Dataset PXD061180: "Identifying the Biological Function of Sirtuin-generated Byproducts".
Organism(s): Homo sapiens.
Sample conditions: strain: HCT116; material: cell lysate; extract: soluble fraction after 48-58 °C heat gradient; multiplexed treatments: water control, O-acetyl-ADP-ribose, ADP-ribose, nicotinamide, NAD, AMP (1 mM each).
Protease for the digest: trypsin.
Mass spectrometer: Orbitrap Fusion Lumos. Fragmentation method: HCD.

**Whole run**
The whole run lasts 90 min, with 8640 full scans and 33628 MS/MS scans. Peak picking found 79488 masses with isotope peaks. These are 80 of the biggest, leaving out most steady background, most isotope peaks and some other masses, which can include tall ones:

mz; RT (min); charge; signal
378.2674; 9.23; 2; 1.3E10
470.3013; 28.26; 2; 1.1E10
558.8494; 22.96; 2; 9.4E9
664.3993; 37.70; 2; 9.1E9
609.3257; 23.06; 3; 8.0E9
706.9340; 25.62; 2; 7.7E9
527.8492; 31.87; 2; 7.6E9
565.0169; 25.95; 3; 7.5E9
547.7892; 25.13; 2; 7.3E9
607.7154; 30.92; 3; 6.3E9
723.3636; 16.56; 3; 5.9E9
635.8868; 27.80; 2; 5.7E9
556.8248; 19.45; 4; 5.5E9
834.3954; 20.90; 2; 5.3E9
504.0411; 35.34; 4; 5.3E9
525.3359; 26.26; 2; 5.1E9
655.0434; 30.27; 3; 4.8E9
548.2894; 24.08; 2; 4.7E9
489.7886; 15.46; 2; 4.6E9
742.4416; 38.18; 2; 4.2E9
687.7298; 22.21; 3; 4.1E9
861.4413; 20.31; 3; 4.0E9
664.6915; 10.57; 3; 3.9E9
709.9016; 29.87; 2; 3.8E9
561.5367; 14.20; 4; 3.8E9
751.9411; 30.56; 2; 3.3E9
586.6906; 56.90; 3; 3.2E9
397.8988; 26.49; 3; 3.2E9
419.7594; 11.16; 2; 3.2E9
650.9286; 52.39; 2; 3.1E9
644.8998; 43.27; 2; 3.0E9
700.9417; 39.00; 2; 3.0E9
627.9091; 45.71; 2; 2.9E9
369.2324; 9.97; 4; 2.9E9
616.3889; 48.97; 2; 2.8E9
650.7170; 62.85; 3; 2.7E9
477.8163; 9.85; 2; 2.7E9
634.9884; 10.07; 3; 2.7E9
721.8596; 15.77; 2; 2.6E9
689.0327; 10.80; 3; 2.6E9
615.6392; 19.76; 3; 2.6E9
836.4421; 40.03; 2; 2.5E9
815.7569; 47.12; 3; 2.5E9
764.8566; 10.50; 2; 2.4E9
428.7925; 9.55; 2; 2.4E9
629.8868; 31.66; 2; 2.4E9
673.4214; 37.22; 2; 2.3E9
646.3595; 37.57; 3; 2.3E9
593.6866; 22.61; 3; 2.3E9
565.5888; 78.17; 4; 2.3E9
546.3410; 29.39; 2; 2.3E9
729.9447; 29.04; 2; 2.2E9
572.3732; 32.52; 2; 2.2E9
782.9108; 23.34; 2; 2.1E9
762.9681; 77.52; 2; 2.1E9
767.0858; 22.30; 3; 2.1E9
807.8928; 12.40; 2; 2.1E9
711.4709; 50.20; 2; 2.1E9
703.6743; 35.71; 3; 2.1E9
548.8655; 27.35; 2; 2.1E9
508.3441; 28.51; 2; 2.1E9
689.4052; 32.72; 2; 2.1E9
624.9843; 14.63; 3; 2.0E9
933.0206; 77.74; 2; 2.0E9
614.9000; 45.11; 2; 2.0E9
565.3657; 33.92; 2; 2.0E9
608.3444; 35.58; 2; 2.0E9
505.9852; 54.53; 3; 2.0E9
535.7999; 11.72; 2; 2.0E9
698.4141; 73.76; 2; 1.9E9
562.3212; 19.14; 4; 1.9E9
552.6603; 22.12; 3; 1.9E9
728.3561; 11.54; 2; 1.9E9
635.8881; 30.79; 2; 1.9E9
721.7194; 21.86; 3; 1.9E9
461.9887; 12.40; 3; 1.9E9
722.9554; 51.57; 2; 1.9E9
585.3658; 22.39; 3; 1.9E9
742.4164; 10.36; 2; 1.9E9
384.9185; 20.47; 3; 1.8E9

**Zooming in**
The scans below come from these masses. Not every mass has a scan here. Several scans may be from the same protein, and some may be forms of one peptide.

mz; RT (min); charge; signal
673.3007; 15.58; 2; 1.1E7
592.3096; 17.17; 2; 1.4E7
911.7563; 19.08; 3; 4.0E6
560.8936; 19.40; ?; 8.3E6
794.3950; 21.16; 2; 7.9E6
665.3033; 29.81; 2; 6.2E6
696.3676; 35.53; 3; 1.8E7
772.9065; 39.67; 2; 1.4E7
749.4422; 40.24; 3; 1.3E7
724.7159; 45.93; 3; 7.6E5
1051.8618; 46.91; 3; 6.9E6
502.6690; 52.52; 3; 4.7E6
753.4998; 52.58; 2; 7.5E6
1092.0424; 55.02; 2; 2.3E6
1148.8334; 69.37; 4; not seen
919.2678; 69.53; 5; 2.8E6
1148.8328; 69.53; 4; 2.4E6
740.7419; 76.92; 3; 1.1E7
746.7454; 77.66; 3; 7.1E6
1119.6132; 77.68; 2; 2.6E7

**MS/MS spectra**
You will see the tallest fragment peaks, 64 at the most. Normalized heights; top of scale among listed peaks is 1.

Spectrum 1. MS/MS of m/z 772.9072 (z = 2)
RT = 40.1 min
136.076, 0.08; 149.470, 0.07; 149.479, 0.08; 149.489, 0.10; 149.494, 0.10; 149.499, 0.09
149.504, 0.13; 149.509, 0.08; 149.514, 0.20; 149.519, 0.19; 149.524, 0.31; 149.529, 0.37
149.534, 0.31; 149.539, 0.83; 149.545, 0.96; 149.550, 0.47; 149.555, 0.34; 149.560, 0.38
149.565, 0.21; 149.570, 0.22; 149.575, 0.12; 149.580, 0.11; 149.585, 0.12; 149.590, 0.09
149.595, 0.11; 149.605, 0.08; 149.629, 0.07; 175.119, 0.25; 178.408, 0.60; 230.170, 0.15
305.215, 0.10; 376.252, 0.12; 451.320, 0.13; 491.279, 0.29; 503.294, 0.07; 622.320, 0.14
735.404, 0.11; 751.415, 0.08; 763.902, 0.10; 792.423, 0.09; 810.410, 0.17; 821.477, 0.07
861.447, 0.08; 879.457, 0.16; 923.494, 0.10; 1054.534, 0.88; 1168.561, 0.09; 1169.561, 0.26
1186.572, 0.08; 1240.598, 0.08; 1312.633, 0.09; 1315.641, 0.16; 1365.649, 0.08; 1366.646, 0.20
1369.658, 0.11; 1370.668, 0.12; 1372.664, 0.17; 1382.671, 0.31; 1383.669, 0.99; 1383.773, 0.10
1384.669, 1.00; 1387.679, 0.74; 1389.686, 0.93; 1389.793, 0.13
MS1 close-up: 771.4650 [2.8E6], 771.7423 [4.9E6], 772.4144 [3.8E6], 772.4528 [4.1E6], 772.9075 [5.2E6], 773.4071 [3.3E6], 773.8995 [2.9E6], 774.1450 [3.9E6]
What each peak is: 136.08 = immonium Y | 175.12 = y1 | 305.22 = whole tag | 376.25 = b1 | 491.28 = b2 | 503.29 = y5 | 622.32 = b3 | 735.40 = b4 | 763.90 = parent-18(2+) | 792.42 = b5 | 810.41 = y8 | 861.45 = b6-18 | 879.46 = b6 | 923.49 = y9 | 1054.53 = y10 | 1168.56 = b9-18 | 1169.56 = y11 | 1186.57 = b9
Ranked matches:
1. [TMTpro]-ADMLGSYGSLAR | 99%
From: Proteasome subunit beta type-4 (PSMB4, P28070)

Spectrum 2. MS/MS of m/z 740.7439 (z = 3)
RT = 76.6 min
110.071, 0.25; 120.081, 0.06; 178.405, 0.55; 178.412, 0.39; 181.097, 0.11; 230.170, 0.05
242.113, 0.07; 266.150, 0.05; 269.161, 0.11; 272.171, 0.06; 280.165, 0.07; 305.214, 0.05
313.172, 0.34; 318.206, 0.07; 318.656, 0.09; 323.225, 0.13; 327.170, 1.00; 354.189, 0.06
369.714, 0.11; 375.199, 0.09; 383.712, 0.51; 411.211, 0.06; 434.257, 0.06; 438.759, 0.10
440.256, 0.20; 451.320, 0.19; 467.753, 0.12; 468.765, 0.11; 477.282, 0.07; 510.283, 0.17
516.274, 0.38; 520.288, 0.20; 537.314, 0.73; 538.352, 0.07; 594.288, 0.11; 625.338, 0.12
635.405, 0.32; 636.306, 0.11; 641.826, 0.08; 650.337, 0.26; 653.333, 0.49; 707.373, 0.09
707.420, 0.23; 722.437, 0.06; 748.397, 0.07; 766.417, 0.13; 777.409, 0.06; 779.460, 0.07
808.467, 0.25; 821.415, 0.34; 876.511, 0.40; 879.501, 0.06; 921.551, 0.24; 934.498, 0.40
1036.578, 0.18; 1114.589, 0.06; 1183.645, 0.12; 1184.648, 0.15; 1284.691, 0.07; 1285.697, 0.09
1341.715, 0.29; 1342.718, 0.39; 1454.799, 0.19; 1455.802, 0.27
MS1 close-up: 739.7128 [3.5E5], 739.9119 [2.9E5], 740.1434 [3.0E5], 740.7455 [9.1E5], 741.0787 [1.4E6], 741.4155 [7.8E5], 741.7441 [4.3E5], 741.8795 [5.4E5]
What each peak is: 110.07 = immonium H | 120.08 = immonium F | 266.15 = int PPA | 269.16 = y5(2+) | 272.17 = y2 | 305.21 = whole tag | 318.66 = b3-17(2+) | 327.17 = b3(2+) | 375.20 = b4-17(2+) | 383.71 = b4(2+) | 468.77 = b6(2+) | 510.28 = b7-18(2+) | 516.27 = b2 | 520.29 = y5-17 | 537.31 = y5 | 625.34 = a3 | 636.31 = b3-17 | 641.83 = b9-17(2+) | 650.34 = b9(2+) | 653.33 = b3 | 707.42 = y7 | 766.42 = b4 | 808.47 = y8 | 879.50 = b5 | 921.55 = y9 | 1036.58 = y10 | 1183.65 = y11 | 1184.65 = b8 | 1284.69 = y12 | 1285.70 = y12+i | 1341.72 = y13 | 1342.72 = y13+i | 1454.80 = y14 | 1455.80 = y14+i
Ranked matches:
1. [TMTpro]-D[Dehydrated]NHLLGTFDLTGIPPAPR | 90%
From: Endoplasmic reticulum chaperone BiP (HSPA5, P11021)

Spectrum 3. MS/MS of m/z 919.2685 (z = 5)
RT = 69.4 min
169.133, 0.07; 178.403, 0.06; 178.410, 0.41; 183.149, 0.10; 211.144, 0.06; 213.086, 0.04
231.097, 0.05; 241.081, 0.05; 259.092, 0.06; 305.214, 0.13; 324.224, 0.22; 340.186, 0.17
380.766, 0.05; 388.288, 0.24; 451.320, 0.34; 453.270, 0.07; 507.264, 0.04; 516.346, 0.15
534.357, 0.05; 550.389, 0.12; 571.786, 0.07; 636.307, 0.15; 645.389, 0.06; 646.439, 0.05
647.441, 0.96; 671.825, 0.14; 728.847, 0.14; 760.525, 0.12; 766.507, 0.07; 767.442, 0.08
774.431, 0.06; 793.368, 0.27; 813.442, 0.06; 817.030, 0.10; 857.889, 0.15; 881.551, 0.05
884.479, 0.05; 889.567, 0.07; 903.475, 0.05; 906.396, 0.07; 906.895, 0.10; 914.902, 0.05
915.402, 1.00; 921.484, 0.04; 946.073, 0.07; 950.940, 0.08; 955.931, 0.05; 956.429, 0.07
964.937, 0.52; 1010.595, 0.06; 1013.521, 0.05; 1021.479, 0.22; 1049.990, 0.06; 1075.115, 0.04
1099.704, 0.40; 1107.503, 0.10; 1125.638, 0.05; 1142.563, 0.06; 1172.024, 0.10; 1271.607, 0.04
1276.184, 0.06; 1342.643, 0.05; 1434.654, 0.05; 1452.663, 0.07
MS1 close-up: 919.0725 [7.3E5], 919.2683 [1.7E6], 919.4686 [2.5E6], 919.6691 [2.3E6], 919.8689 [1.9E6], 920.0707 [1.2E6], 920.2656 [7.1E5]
What each peak is: 183.15 = int PI-28 | 211.14 = int PI | 213.09 = int ET-18 | 231.10 = int ET | 241.08 = int EE-18 | 259.09 = int EE | 305.21 = whole tag | 324.22 = y3(2+) | 340.19 = int PIE | 380.77 = y4(2+) | 451.32 = y1 | 453.27 = int PIEL | 507.26 = b6(2+) | 516.35 = int TK[TMTpro]-18 | 534.36 = int TK[TMTpro] | 550.39 = y2 | 571.79 = b7(2+) | 636.31 = b8(2+) | 647.44 = y3 | 671.83 = b9(2+) | 728.85 = b10(2+) | 760.53 = y4 | 766.51 = y8(2+) | 793.37 = b11(2+) | 813.44 = b4 | 817.03 = y9(2+) | 857.89 = b12(2+) | 881.55 = y10(2+) | 884.48 = b5 | 889.57 = y5 | 906.40 = b13-18(2+) | 906.90 = b13-17(2+) | 915.40 = b13(2+) | 946.07 = y11(2+) | 955.93 = b14-18(2+) | 956.43 = b14-17(2+) | 964.94 = b14(2+) | 1010.60 = y12(2+) | 1013.52 = b6 | 1021.48 = b15(2+) | 1049.99 = b16(2+) | 1075.12 = y13(2+) | 1099.70 = y7 | 1107.50 = b17(2+) | 1125.64 = y14(2+) | 1142.56 = b7 | 1172.02 = b18(2+) | 1271.61 = b8 | 1276.18 = y17(2+) | 1342.64 = b9
Ranked matches:
1. [TMTpro]-LEEHAEEEANEEDVLGDETEEEETK[TMTpro]PIELPVK[TMTpro] | 99%
From: SAP domain-containing ribonucleoprotein (SARNP, P82979)

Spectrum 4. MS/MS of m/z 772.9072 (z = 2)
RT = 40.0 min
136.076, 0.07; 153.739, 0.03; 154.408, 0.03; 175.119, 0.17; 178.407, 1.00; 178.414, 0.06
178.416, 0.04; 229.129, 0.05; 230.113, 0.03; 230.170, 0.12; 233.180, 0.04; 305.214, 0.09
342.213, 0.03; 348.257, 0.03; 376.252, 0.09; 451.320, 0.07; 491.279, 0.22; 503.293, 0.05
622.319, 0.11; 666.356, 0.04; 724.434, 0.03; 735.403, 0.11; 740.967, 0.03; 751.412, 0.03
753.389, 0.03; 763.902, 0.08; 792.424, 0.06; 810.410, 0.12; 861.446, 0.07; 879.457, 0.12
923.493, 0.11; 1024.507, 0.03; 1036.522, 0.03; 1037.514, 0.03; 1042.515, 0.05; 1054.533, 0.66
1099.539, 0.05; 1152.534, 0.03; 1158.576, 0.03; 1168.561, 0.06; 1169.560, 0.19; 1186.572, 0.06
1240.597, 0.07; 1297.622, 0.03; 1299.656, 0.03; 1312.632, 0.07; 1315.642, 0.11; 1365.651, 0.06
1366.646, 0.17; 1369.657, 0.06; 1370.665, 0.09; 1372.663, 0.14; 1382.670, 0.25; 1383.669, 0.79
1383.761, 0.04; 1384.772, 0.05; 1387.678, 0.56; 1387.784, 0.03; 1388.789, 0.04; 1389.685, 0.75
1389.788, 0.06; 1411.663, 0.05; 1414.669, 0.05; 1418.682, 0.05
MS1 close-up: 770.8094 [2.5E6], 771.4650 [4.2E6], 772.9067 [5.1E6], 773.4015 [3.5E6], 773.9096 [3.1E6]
Same precursor as scan 1 and at about the same time. The peaks in common include scan 1's b6, b9, y1, y5, y8, y9, y10 and y11.
What each peak is: 136.08 = immonium Y | 175.12 = y1 | 229.13 = y2-17 | 305.21 = whole tag | 342.21 = y3-17 | 348.26 = a1 | 376.25 = b1 | 491.28 = b2 | 503.29 = y5 | 622.32 = b3 | 666.36 = y6 | 735.40 = b4 | 753.39 = y7 | 763.90 = parent-18(2+) | 792.42 = b5 | 810.41 = y8 | 861.45 = b6-18 | 879.46 = b6 | 923.49 = y9 | 1024.51 = b7-18 | 1036.52 = y10-18 | 1037.51 = y10-17 | 1042.52 = b7 | 1054.53 = y10 | 1099.54 = b8 | 1152.53 = y11-17 | 1158.58 = a9 | 1168.56 = b9-18 | 1169.56 = y11 | 1186.57 = b9 | 1299.66 = b10
Ranked matches:
1. [TMTpro]-ADMLGSYGSLAR | 99%
From: Proteasome subunit beta type-4 (PSMB4, P28070)

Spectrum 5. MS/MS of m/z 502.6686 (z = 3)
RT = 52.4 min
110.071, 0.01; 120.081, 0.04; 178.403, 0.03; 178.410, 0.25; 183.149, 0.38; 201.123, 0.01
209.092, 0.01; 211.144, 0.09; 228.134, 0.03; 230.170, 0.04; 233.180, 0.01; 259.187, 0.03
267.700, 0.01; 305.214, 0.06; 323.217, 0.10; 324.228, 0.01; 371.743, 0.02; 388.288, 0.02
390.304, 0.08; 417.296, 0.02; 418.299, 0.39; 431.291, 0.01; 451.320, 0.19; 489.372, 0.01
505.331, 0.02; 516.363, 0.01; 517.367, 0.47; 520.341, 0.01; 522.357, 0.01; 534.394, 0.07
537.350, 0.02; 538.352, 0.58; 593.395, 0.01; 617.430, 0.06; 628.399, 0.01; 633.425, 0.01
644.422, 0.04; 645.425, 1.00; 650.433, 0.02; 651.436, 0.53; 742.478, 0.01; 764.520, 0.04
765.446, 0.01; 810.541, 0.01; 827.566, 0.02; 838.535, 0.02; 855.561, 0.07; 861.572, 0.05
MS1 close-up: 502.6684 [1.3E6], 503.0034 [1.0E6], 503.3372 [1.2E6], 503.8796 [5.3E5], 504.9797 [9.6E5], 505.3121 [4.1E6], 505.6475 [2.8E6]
What each peak is: 183.15 = int PI-28 | 201.12 = int IS | 211.14 = int PI | 228.13 = int VQ | 305.21 = whole tag | 324.23 = int PII | 390.30 = a1 | 418.30 = b1 | 431.29 = y5(2+) | 451.32 = y1 | 489.37 = a2 | 517.37 = b2 | 520.34 = y2-18 | 538.35 = y2 | 617.43 = a3 | 628.40 = b3-17 | 633.43 = y3-18 | 645.43 = b3 | 651.44 = y3 | 742.48 = b4 | 764.52 = y4 | 827.57 = a5 | 838.54 = b5-17 | 855.56 = b5 | 861.57 = y5
Ranked matches:
1. [TMTpro]-IVQPIISK[TMTpro] | 99%
From: Endoplasmic reticulum chaperone BiP (HSPA5, P11021)

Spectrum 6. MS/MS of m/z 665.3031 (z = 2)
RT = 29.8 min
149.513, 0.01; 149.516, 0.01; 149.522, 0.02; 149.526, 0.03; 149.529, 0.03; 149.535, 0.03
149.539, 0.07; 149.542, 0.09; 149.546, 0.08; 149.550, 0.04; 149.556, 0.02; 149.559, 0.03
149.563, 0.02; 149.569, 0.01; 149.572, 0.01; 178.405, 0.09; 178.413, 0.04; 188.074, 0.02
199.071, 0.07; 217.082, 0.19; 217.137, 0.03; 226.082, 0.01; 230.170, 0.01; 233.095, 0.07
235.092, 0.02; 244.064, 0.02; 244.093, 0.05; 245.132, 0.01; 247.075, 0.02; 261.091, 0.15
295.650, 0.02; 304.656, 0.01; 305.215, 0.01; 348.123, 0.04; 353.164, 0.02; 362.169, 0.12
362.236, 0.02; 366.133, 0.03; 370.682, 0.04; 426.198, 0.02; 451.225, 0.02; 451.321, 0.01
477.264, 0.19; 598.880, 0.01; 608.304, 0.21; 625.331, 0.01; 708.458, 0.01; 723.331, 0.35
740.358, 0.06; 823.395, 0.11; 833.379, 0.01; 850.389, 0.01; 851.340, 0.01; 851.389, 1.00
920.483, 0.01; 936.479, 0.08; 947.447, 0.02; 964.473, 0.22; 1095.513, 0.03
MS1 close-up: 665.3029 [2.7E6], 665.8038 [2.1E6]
What each peak is: 217.08 = y2-18 | 217.14 = int IM-28 | 233.10 = int ME-28 | 235.09 = y2 | 244.09 = int DQ | 245.13 = int IM | 247.08 = int DM | 261.09 = int ME | 305.22 = whole tag | 348.12 = y3-18 | 362.24 = b1 | 366.13 = y3 | 477.26 = b2 | 608.30 = b3 | 723.33 = b4 | 823.40 = a5 | 833.38 = b5-18 | 851.39 = b5 | 936.48 = a6 | 947.45 = b6-17 | 964.47 = b6 | 1095.51 = b7
Ranked matches:
1. [TMTpro]-GDMDQIMES | 99%
From: DnaJ homolog subfamily C member 9 (DNAJC9, Q8WXX5)

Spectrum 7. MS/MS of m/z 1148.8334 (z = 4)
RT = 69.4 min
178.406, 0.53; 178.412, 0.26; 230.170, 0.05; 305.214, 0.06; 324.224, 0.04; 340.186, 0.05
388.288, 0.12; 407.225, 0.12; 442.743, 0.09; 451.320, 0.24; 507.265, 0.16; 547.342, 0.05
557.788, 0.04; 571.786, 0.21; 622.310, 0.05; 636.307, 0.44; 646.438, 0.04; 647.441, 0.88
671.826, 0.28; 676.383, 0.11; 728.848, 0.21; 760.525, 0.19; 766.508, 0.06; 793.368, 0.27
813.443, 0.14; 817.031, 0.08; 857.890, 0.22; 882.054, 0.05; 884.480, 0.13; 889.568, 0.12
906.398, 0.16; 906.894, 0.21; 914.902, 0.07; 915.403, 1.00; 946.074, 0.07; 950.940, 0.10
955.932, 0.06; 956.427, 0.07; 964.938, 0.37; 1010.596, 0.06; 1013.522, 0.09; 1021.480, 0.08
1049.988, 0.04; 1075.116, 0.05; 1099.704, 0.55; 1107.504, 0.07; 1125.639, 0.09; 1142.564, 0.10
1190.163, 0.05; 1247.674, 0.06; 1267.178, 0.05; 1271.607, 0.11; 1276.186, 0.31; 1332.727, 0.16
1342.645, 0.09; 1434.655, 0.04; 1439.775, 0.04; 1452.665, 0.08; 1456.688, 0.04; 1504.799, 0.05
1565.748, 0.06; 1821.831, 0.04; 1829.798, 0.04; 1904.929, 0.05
Same neutral mass as scan 3, at another charge and at about the same time. Recurring here: that scan's y7, y8(2+), y9(2+), y11(2+), y12(2+), y13(2+), y14(2+) and y17(2+).
What each peak is: 305.21 = whole tag | 324.22 = y3(2+) | 340.19 = int PIE | 407.23 = b4(2+) | 442.74 = b5(2+) | 451.32 = y1 | 507.27 = b6(2+) | 547.34 = b2 | 571.79 = b7(2+) | 636.31 = b8(2+) | 647.44 = y3 | 671.83 = b9(2+) | 676.38 = b3 | 728.85 = b10(2+) | 760.53 = y4 | 766.51 = y8(2+) | 793.37 = b11(2+) | 813.44 = b4 | 817.03 = y9(2+) | 857.89 = b12(2+) | 884.48 = b5 | 889.57 = y5 | 906.40 = b13-18(2+) | 906.89 = b13-17(2+) | 915.40 = b13(2+) | 946.07 = y11(2+) | 955.93 = b14-18(2+) | 956.43 = b14-17(2+) | 964.94 = b14(2+) | 1010.60 = y12(2+) | 1013.52 = b6 | 1021.48 = b15(2+) | 1049.99 = b16(2+) | 1075.12 = y13(2+) | 1099.70 = y7 | 1107.50 = b17(2+) | 1125.64 = y14(2+) | 1142.56 = b7 | 1190.16 = y15(2+) | 1247.67 = y16(2+) | 1267.18 = y17-18(2+) | 1271.61 = b8 | 1276.19 = y17(2+) | 1332.73 = y18(2+) | 1342.65 = b9 | 1439.78 = y20(2+) | 1456.69 = b10 | 1829.80 = b13
Ranked matches:
1. [TMTpro]-LEEHAEEEANEEDVLGDETEEEETK[TMTpro]PIELPVK[TMTpro] | 99%
From: SAP domain-containing ribonucleoprotein (SARNP, P82979)

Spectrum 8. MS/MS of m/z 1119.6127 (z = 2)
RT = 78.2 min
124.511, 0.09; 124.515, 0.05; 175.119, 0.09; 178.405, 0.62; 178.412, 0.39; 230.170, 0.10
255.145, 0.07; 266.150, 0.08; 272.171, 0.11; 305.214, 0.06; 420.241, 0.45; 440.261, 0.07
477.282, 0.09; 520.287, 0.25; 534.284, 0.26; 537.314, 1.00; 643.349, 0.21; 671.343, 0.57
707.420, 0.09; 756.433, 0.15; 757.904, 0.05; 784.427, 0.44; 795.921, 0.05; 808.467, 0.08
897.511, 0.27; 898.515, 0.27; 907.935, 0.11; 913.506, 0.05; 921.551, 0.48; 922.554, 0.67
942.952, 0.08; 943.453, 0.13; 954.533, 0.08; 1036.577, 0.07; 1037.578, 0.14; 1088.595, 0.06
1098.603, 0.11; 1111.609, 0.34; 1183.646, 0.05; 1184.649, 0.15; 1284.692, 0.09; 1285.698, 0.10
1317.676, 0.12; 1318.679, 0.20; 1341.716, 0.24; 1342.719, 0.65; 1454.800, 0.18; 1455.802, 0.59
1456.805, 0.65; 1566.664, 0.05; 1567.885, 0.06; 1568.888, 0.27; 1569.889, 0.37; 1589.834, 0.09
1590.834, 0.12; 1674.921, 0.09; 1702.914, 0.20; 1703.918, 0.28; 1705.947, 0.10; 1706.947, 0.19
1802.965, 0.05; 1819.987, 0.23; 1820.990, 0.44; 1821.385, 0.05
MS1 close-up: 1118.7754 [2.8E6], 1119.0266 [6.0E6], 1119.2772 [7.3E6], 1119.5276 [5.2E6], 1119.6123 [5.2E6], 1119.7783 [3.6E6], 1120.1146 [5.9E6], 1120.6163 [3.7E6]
Against scan 2, the neutral mass is about 18.00 Da heavier. Shared peaks include scan 2's y7, y8, y9, y10, y11, y12, y13 and y14. Moved by the same mass: that scan's b2 to 534.28, b3 to 671.34, b4 to 784.43, b5 to 897.51.
What each peak is: 175.12 = y1 | 255.15 = y2-17 | 266.15 = int PPA | 272.17 = y2 | 305.21 = whole tag | 420.24 = b1 | 440.26 = y4 | 520.29 = y5-17 | 534.28 = b2 | 537.31 = y5 | 643.35 = a3 | 671.34 = b3 | 707.42 = y7 | 756.43 = a4 | 784.43 = b4 | 808.47 = y8 | 897.51 = b5 | 898.52 = b5+i | 921.55 = y9 | 954.53 = b6 | 1036.58 = y10 | 1037.58 = b7-18 | 1183.65 = y11 | 1284.69 = y12 | 1285.70 = y12+i | 1317.68 = b9 | 1341.72 = y13 | 1454.80 = y14 | 1567.89 = y15
Ranked matches:
1. [TMTpro]-DNHLLGTFDLTGIPPAPR | 99%
From: Endoplasmic reticulum chaperone BiP (HSPA5, P11021)

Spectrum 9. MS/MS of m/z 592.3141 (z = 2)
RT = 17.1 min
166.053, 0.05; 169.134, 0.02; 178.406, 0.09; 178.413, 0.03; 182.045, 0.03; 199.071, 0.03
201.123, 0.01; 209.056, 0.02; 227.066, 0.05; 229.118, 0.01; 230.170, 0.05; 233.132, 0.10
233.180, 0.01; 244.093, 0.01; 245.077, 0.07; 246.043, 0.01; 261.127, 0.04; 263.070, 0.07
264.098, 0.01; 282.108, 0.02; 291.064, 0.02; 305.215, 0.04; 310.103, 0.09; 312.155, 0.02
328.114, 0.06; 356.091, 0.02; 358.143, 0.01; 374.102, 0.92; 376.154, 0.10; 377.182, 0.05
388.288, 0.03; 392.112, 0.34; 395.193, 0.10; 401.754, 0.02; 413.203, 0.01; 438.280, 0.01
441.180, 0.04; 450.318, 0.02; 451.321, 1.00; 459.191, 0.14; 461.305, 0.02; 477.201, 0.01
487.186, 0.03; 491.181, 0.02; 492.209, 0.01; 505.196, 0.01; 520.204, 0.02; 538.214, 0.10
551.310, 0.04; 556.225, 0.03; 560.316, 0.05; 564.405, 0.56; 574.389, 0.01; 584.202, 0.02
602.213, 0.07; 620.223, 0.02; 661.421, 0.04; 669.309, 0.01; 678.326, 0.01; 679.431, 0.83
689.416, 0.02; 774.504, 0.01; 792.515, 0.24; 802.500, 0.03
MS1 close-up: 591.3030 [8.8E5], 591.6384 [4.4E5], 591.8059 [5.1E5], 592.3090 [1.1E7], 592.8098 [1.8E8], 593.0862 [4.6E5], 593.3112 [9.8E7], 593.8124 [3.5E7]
What each peak is: none made
Ranked matches: unknown

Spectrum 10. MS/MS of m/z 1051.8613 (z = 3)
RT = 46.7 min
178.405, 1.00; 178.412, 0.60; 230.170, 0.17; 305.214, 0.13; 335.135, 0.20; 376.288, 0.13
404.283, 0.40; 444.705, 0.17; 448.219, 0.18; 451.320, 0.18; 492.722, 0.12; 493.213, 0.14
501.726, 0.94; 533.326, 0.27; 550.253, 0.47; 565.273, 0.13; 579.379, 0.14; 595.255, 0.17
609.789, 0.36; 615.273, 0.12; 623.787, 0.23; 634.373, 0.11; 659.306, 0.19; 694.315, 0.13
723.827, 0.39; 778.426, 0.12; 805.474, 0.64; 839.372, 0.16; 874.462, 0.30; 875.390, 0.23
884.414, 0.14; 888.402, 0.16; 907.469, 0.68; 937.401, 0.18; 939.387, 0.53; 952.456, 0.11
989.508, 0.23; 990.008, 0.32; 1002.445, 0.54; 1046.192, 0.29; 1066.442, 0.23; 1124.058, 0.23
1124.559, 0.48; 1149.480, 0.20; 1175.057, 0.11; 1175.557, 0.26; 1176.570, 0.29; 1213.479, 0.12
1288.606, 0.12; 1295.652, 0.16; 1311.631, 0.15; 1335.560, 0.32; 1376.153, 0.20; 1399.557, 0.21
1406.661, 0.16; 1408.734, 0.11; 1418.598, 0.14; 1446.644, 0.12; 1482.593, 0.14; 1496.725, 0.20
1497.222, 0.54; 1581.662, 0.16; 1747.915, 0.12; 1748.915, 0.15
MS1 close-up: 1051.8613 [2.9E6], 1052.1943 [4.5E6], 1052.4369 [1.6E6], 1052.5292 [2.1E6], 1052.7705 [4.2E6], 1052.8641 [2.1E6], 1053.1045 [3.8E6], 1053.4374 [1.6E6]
What each peak is: none made
Ranked matches: unassigned

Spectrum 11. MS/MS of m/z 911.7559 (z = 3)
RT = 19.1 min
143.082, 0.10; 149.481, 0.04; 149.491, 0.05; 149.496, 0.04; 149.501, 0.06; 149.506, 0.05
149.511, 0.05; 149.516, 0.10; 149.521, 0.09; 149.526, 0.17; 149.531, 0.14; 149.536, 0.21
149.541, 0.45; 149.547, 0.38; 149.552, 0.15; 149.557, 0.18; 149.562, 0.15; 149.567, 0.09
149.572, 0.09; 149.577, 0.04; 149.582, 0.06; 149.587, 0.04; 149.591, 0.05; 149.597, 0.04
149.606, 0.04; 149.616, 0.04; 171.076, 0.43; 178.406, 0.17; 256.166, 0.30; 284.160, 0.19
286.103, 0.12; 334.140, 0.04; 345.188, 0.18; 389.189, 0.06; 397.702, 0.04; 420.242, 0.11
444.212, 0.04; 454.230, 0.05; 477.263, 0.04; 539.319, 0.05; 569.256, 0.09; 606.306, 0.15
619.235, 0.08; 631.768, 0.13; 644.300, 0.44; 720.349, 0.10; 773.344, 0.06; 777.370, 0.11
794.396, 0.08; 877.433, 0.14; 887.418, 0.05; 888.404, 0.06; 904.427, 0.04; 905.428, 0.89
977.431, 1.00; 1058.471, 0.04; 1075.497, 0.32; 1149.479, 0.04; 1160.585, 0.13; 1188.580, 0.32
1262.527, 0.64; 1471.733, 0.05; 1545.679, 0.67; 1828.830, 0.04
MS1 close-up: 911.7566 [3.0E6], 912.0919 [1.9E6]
What each peak is: 143.08 = int P[Oxidation]G-28 | 171.08 = int P[Oxidation]G | 284.16 = int P[Oxidation]GI | 286.10 = int P[Oxidation]GD | 334.14 = int P[Oxidation]GY | 345.19 = y3 | 420.24 = b1 | 454.23 = int P[Oxidation]GIP[Oxidation]G | 477.26 = b2 | 569.26 = int P[Oxidation]GLP[Oxidation]GD | 606.31 = b3 | 619.24 = int P[Oxidation]GDP[Oxidation]GY | 631.77 = y12(2+) | 644.30 = y6 | 720.35 = b4 | 773.34 = y15(2+) | 777.37 = b5 | 877.43 = a6 | 887.42 = b6-18 | 888.40 = b6-17 | 905.43 = b6 | 977.43 = y9 | 1058.47 = b8-17 | 1075.50 = b8 | 1149.48 = y11 | 1160.59 = a9 | 1188.58 = b9 | 1262.53 = y12 | 1471.73 = b12 | 1545.68 = y15 | 1828.83 = y18
Ranked matches:
1. [TMTpro]-DGENGQP[Oxidation]GIP[Oxidation]GLP[Oxidation]GDP[Oxidation]GYP[Oxidation]GEP[Oxidation]GR | 75%
From: Collagen alpha-5(IV) chain (COL4A5, P29400), if the peptide is right

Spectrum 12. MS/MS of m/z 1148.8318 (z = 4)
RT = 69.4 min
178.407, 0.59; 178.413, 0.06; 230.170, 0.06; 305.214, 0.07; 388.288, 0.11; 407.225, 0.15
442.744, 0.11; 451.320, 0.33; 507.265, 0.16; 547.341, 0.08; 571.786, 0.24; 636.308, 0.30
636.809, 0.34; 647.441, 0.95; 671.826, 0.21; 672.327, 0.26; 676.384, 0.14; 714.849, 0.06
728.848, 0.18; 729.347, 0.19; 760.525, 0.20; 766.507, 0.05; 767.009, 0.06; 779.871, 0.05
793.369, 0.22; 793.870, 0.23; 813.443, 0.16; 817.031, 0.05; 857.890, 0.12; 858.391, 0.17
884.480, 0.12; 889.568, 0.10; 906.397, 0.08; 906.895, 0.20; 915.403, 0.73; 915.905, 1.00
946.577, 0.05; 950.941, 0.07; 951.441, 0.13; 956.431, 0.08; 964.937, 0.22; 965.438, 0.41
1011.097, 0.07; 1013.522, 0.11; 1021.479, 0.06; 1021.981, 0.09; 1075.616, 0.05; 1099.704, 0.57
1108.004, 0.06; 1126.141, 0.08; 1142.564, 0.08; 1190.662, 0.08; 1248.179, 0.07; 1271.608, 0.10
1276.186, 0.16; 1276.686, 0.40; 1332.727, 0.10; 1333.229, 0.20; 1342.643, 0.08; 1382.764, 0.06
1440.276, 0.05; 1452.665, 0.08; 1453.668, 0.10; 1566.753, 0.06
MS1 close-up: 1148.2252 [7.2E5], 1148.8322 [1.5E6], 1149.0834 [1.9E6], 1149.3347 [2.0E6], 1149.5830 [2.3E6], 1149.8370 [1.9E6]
Same precursor as scan 7 and at about the same time. Shared peaks include scan 7's y3, y4, y5, y7, y8(2+), y9(2+), y17(2+) and y18(2+).
What each peak is: 305.21 = whole tag | 407.23 = b4(2+) | 442.74 = b5(2+) | 451.32 = y1 | 507.27 = b6(2+) | 547.34 = b2 | 571.79 = b7(2+) | 636.31 = b8(2+) | 636.81 = b8(2+)+i | 647.44 = y3 | 671.83 = b9(2+) | 672.33 = b9(2+)+i | 676.38 = b3 | 728.85 = b10(2+) | 729.35 = b10(2+)+i | 760.53 = y4 | 766.51 = y8(2+) | 767.01 = y8(2+)+i | 793.37 = b11(2+) | 793.87 = b11(2+)+i | 813.44 = b4 | 817.03 = y9(2+) | 857.89 = b12(2+) | 858.39 = b12(2+)+i | 884.48 = b5 | 889.57 = y5 | 906.40 = b13-18(2+) | 906.90 = b13-17(2+) | 915.40 = b13(2+) | 915.91 = b13(2+)+i | 956.43 = b14-17(2+) | 964.94 = b14(2+) | 965.44 = b14(2+)+i | 1013.52 = b6 | 1021.48 = b15(2+) | 1021.98 = b15(2+)+i | 1099.70 = y7 | 1142.56 = b7 | 1271.61 = b8 | 1276.19 = y17(2+) | 1276.69 = y17(2+)+i | 1332.73 = y18(2+) | 1333.23 = y18(2+)+i | 1342.64 = b9
Ranked matches:
1. [TMTpro]-LEEHAEEEANEEDVLGDETEEEETK[TMTpro]PIELPVK[TMTpro] | 99%
From: SAP domain-containing ribonucleoprotein (SARNP, P82979)

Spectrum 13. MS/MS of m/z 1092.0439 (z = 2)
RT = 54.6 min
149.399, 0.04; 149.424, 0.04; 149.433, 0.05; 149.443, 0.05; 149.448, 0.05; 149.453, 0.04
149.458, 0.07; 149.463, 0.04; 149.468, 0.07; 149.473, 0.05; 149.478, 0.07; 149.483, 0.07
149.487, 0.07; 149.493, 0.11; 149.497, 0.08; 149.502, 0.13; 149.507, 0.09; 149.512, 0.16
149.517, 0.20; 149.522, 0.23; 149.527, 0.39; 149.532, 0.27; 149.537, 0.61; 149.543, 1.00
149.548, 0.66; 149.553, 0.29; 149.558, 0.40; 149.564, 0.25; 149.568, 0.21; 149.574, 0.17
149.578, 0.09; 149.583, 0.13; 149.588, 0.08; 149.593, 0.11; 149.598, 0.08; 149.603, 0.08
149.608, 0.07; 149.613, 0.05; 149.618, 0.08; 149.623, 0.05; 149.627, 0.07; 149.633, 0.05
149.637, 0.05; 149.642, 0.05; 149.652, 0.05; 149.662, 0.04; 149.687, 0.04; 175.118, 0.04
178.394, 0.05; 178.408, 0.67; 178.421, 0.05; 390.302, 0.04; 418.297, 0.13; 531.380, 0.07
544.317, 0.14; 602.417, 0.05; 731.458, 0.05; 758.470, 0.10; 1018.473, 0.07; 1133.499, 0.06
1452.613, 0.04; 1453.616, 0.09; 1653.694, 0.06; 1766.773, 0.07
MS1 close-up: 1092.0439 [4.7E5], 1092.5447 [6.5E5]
What each peak is: 175.12 = y1 | 390.30 = a1 | 418.30 = b1 | 531.38 = b2 | 544.32 = y4 | 602.42 = b3 | 731.46 = b4 | 1018.47 = y8 | 1133.50 = y9 | 1452.61 = y12
Ranked matches:
1. [TMTpro]-LLAEGFDDETEDQQLR | 90%
From: AP-4 complex subunit epsilon-1 (AP4E1, Q9UPM8)

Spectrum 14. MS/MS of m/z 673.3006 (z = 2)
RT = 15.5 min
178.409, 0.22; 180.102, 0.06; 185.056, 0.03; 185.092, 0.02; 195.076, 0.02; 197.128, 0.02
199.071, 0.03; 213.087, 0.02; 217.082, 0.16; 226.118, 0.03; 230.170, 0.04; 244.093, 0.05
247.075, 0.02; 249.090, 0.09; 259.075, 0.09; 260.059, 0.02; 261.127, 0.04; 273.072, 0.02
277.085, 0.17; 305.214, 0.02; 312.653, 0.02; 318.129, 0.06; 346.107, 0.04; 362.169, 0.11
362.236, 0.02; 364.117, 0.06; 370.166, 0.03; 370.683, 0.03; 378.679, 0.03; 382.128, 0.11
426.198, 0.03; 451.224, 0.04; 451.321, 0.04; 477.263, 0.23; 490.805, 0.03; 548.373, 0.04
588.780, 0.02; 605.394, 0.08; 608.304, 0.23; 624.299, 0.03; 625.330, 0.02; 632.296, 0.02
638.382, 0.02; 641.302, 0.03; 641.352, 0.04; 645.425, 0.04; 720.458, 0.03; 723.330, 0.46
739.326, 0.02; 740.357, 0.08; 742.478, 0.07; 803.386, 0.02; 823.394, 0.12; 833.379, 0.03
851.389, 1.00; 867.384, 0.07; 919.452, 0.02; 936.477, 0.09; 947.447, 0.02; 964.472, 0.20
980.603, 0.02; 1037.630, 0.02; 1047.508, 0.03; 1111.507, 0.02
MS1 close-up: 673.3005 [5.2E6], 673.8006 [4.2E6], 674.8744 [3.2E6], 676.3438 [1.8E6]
Compared with scan 6, the neutral mass is about 16.00 Da heavier. Shared peaks include that scan's b1, b2, b3, b4, b5 and b6. Shifted by that mass: scan 6's b7 to 1111.51, y3 to 382.13.
What each peak is: 217.08 = y2-18 | 244.09 = int DQ | 247.08 = int DM | 249.09 = int M[Oxidation]E-28 | 259.08 = int M[Oxidation]E-18 | 261.13 = int IM[Oxidation] | 277.09 = int M[Oxidation]E | 305.21 = whole tag | 318.13 = y3-64 | 362.24 = b1 | 364.12 = y3-18 | 382.13 = y3 | 477.26 = b2 | 608.30 = b3 | 641.30 = parent-64(2+) | 723.33 = b4 | 823.39 = a5 | 833.38 = b5-18 | 851.39 = b5 | 936.48 = a6 | 947.45 = b6-17 | 964.47 = b6 | 1047.51 = b7-64 | 1111.51 = b7
Ranked matches:
1. [TMTpro]-GDMDQIM[Oxidation]ES | 99%
From: DnaJ homolog subfamily C member 9 (DNAJC9, Q8WXX5)

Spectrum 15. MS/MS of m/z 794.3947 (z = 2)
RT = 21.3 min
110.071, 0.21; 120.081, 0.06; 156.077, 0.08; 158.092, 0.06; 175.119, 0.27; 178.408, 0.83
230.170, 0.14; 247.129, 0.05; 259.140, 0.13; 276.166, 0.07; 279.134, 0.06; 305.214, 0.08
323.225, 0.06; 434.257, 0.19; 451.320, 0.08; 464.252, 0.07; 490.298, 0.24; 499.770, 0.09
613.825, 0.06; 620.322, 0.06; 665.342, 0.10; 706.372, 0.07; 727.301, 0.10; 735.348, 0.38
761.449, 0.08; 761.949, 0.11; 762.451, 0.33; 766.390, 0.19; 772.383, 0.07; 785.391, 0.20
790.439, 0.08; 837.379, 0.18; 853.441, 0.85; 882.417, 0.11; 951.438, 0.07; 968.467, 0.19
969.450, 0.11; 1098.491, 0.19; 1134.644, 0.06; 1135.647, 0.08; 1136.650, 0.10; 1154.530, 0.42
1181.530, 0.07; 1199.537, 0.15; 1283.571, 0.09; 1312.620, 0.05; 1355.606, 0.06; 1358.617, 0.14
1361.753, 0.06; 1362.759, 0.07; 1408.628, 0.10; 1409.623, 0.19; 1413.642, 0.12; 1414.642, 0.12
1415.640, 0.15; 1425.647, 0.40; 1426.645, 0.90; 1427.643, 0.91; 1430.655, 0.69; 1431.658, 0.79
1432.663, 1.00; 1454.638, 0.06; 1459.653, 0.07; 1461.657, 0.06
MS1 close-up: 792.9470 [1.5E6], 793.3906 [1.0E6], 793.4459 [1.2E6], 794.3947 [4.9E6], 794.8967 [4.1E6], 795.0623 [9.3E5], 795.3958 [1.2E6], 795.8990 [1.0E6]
What each peak is: 120.08 = immonium F | 158.09 = y1-17 | 175.12 = y1 | 259.14 = y2-17 | 276.17 = y2 | 305.21 = whole tag | 434.26 = b1 | 490.30 = y4 | 620.32 = b3 | 706.37 = y6 | 735.35 = b4 | 785.39 = parent-18(2+) | 853.44 = y7 | 882.42 = b5 | 951.44 = b6-18 | 968.47 = y8 | 969.45 = b6 | 1098.49 = b7 | 1154.53 = y10 | 1181.53 = b8-18 | 1199.54 = b8 | 1312.62 = b9
Ranked matches:
1. [TMTpro]-EGEDFSETLTR | 99%
From: Endoplasmic reticulum chaperone BiP (HSPA5, P11021)

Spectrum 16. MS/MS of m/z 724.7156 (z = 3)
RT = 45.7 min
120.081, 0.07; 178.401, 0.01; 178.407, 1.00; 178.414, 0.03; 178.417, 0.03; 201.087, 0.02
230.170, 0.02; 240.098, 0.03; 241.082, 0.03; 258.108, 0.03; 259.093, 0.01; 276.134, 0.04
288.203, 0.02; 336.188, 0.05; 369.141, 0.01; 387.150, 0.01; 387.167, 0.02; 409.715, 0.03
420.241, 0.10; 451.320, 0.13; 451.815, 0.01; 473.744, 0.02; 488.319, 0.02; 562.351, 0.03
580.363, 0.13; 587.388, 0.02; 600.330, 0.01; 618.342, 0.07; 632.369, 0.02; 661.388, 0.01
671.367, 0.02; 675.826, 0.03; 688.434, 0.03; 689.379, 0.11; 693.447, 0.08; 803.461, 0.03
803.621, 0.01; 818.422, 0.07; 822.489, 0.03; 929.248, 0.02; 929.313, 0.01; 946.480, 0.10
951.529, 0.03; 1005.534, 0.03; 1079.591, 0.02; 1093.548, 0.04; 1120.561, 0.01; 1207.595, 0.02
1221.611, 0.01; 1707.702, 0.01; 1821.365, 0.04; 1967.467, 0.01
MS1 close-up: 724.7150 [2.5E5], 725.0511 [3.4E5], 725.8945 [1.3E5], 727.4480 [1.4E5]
What each peak is: 120.08 = immonium F | 369.14 = int QEE-18 | 387.15 = int QEE | 420.24 = b1 | 451.32 = y1 | 562.35 = y2-18 | 580.36 = y2 | 600.33 = b3-18 | 618.34 = b3 | 661.39 = a4 | 671.37 = b4-18 | 689.38 = b4 | 693.45 = y3 | 818.42 = b5 | 822.49 = y4 | 946.48 = b6 | 951.53 = y5 | 1079.59 = y6 | 1093.55 = b7 | 1221.61 = b8
Ranked matches:
1. [TMTpro]-DPTAEQFQEELEK[TMTpro] | 99%
From: Caspase-14 (CASP14, P31944), a common contaminant

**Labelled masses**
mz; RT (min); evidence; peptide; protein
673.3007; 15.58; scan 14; [TMTpro]-GDMDQIM[Oxidation]ES; DNAJC9
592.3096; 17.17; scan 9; no label; -
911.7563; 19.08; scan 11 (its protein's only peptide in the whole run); [TMTpro]-DGENGQP[Oxidation]GIP[Oxidation]GLP[Oxidation]GDP[Oxidation]GYP[Oxidation]GEP[Oxidation]GR (uncertain); COL4A5, if the peptide is right (rests on one peptide)
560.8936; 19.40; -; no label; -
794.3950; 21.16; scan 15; [TMTpro]-EGEDFSETLTR; HSPA5
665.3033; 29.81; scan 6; [TMTpro]-GDMDQIMES; DNAJC9
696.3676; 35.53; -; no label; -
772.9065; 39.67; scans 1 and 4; [TMTpro]-ADMLGSYGSLAR; PSMB4
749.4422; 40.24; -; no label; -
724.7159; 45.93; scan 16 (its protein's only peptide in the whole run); [TMTpro]-DPTAEQFQEELEK[TMTpro]; CASP14, a contaminant (rests on one peptide)
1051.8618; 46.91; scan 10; no label; -
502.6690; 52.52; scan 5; [TMTpro]-IVQPIISK[TMTpro]; HSPA5
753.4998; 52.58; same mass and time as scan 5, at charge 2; [TMTpro]-IVQPIISK[TMTpro]; HSPA5
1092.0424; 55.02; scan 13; [TMTpro]-LLAEGFDDETEDQQLR; AP4E1
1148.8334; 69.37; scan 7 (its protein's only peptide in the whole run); [TMTpro]-LEEHAEEEANEEDVLGDETEEEETK[TMTpro]PIELPVK[TMTpro]; SARNP (rests on one peptide)
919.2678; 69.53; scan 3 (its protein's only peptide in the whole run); [TMTpro]-LEEHAEEEANEEDVLGDETEEEETK[TMTpro]PIELPVK[TMTpro]; SARNP (rests on one peptide)
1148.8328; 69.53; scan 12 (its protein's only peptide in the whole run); [TMTpro]-LEEHAEEEANEEDVLGDETEEEETK[TMTpro]PIELPVK[TMTpro]; SARNP (rests on one peptide)
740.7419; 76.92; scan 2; [TMTpro]-D[Dehydrated]NHLLGTFDLTGIPPAPR; HSPA5
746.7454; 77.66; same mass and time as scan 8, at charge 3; [TMTpro]-DNHLLGTFDLTGIPPAPR; HSPA5
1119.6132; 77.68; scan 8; [TMTpro]-DNHLLGTFDLTGIPPAPR; HSPA5

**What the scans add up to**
- Scans 2, 5, 8 and 15: 3 peptides of Endoplasmic reticulum chaperone BiP (HSPA5, P11021). These scans cover residues 314-324, 475-492 and 626-633 of its 654 residues.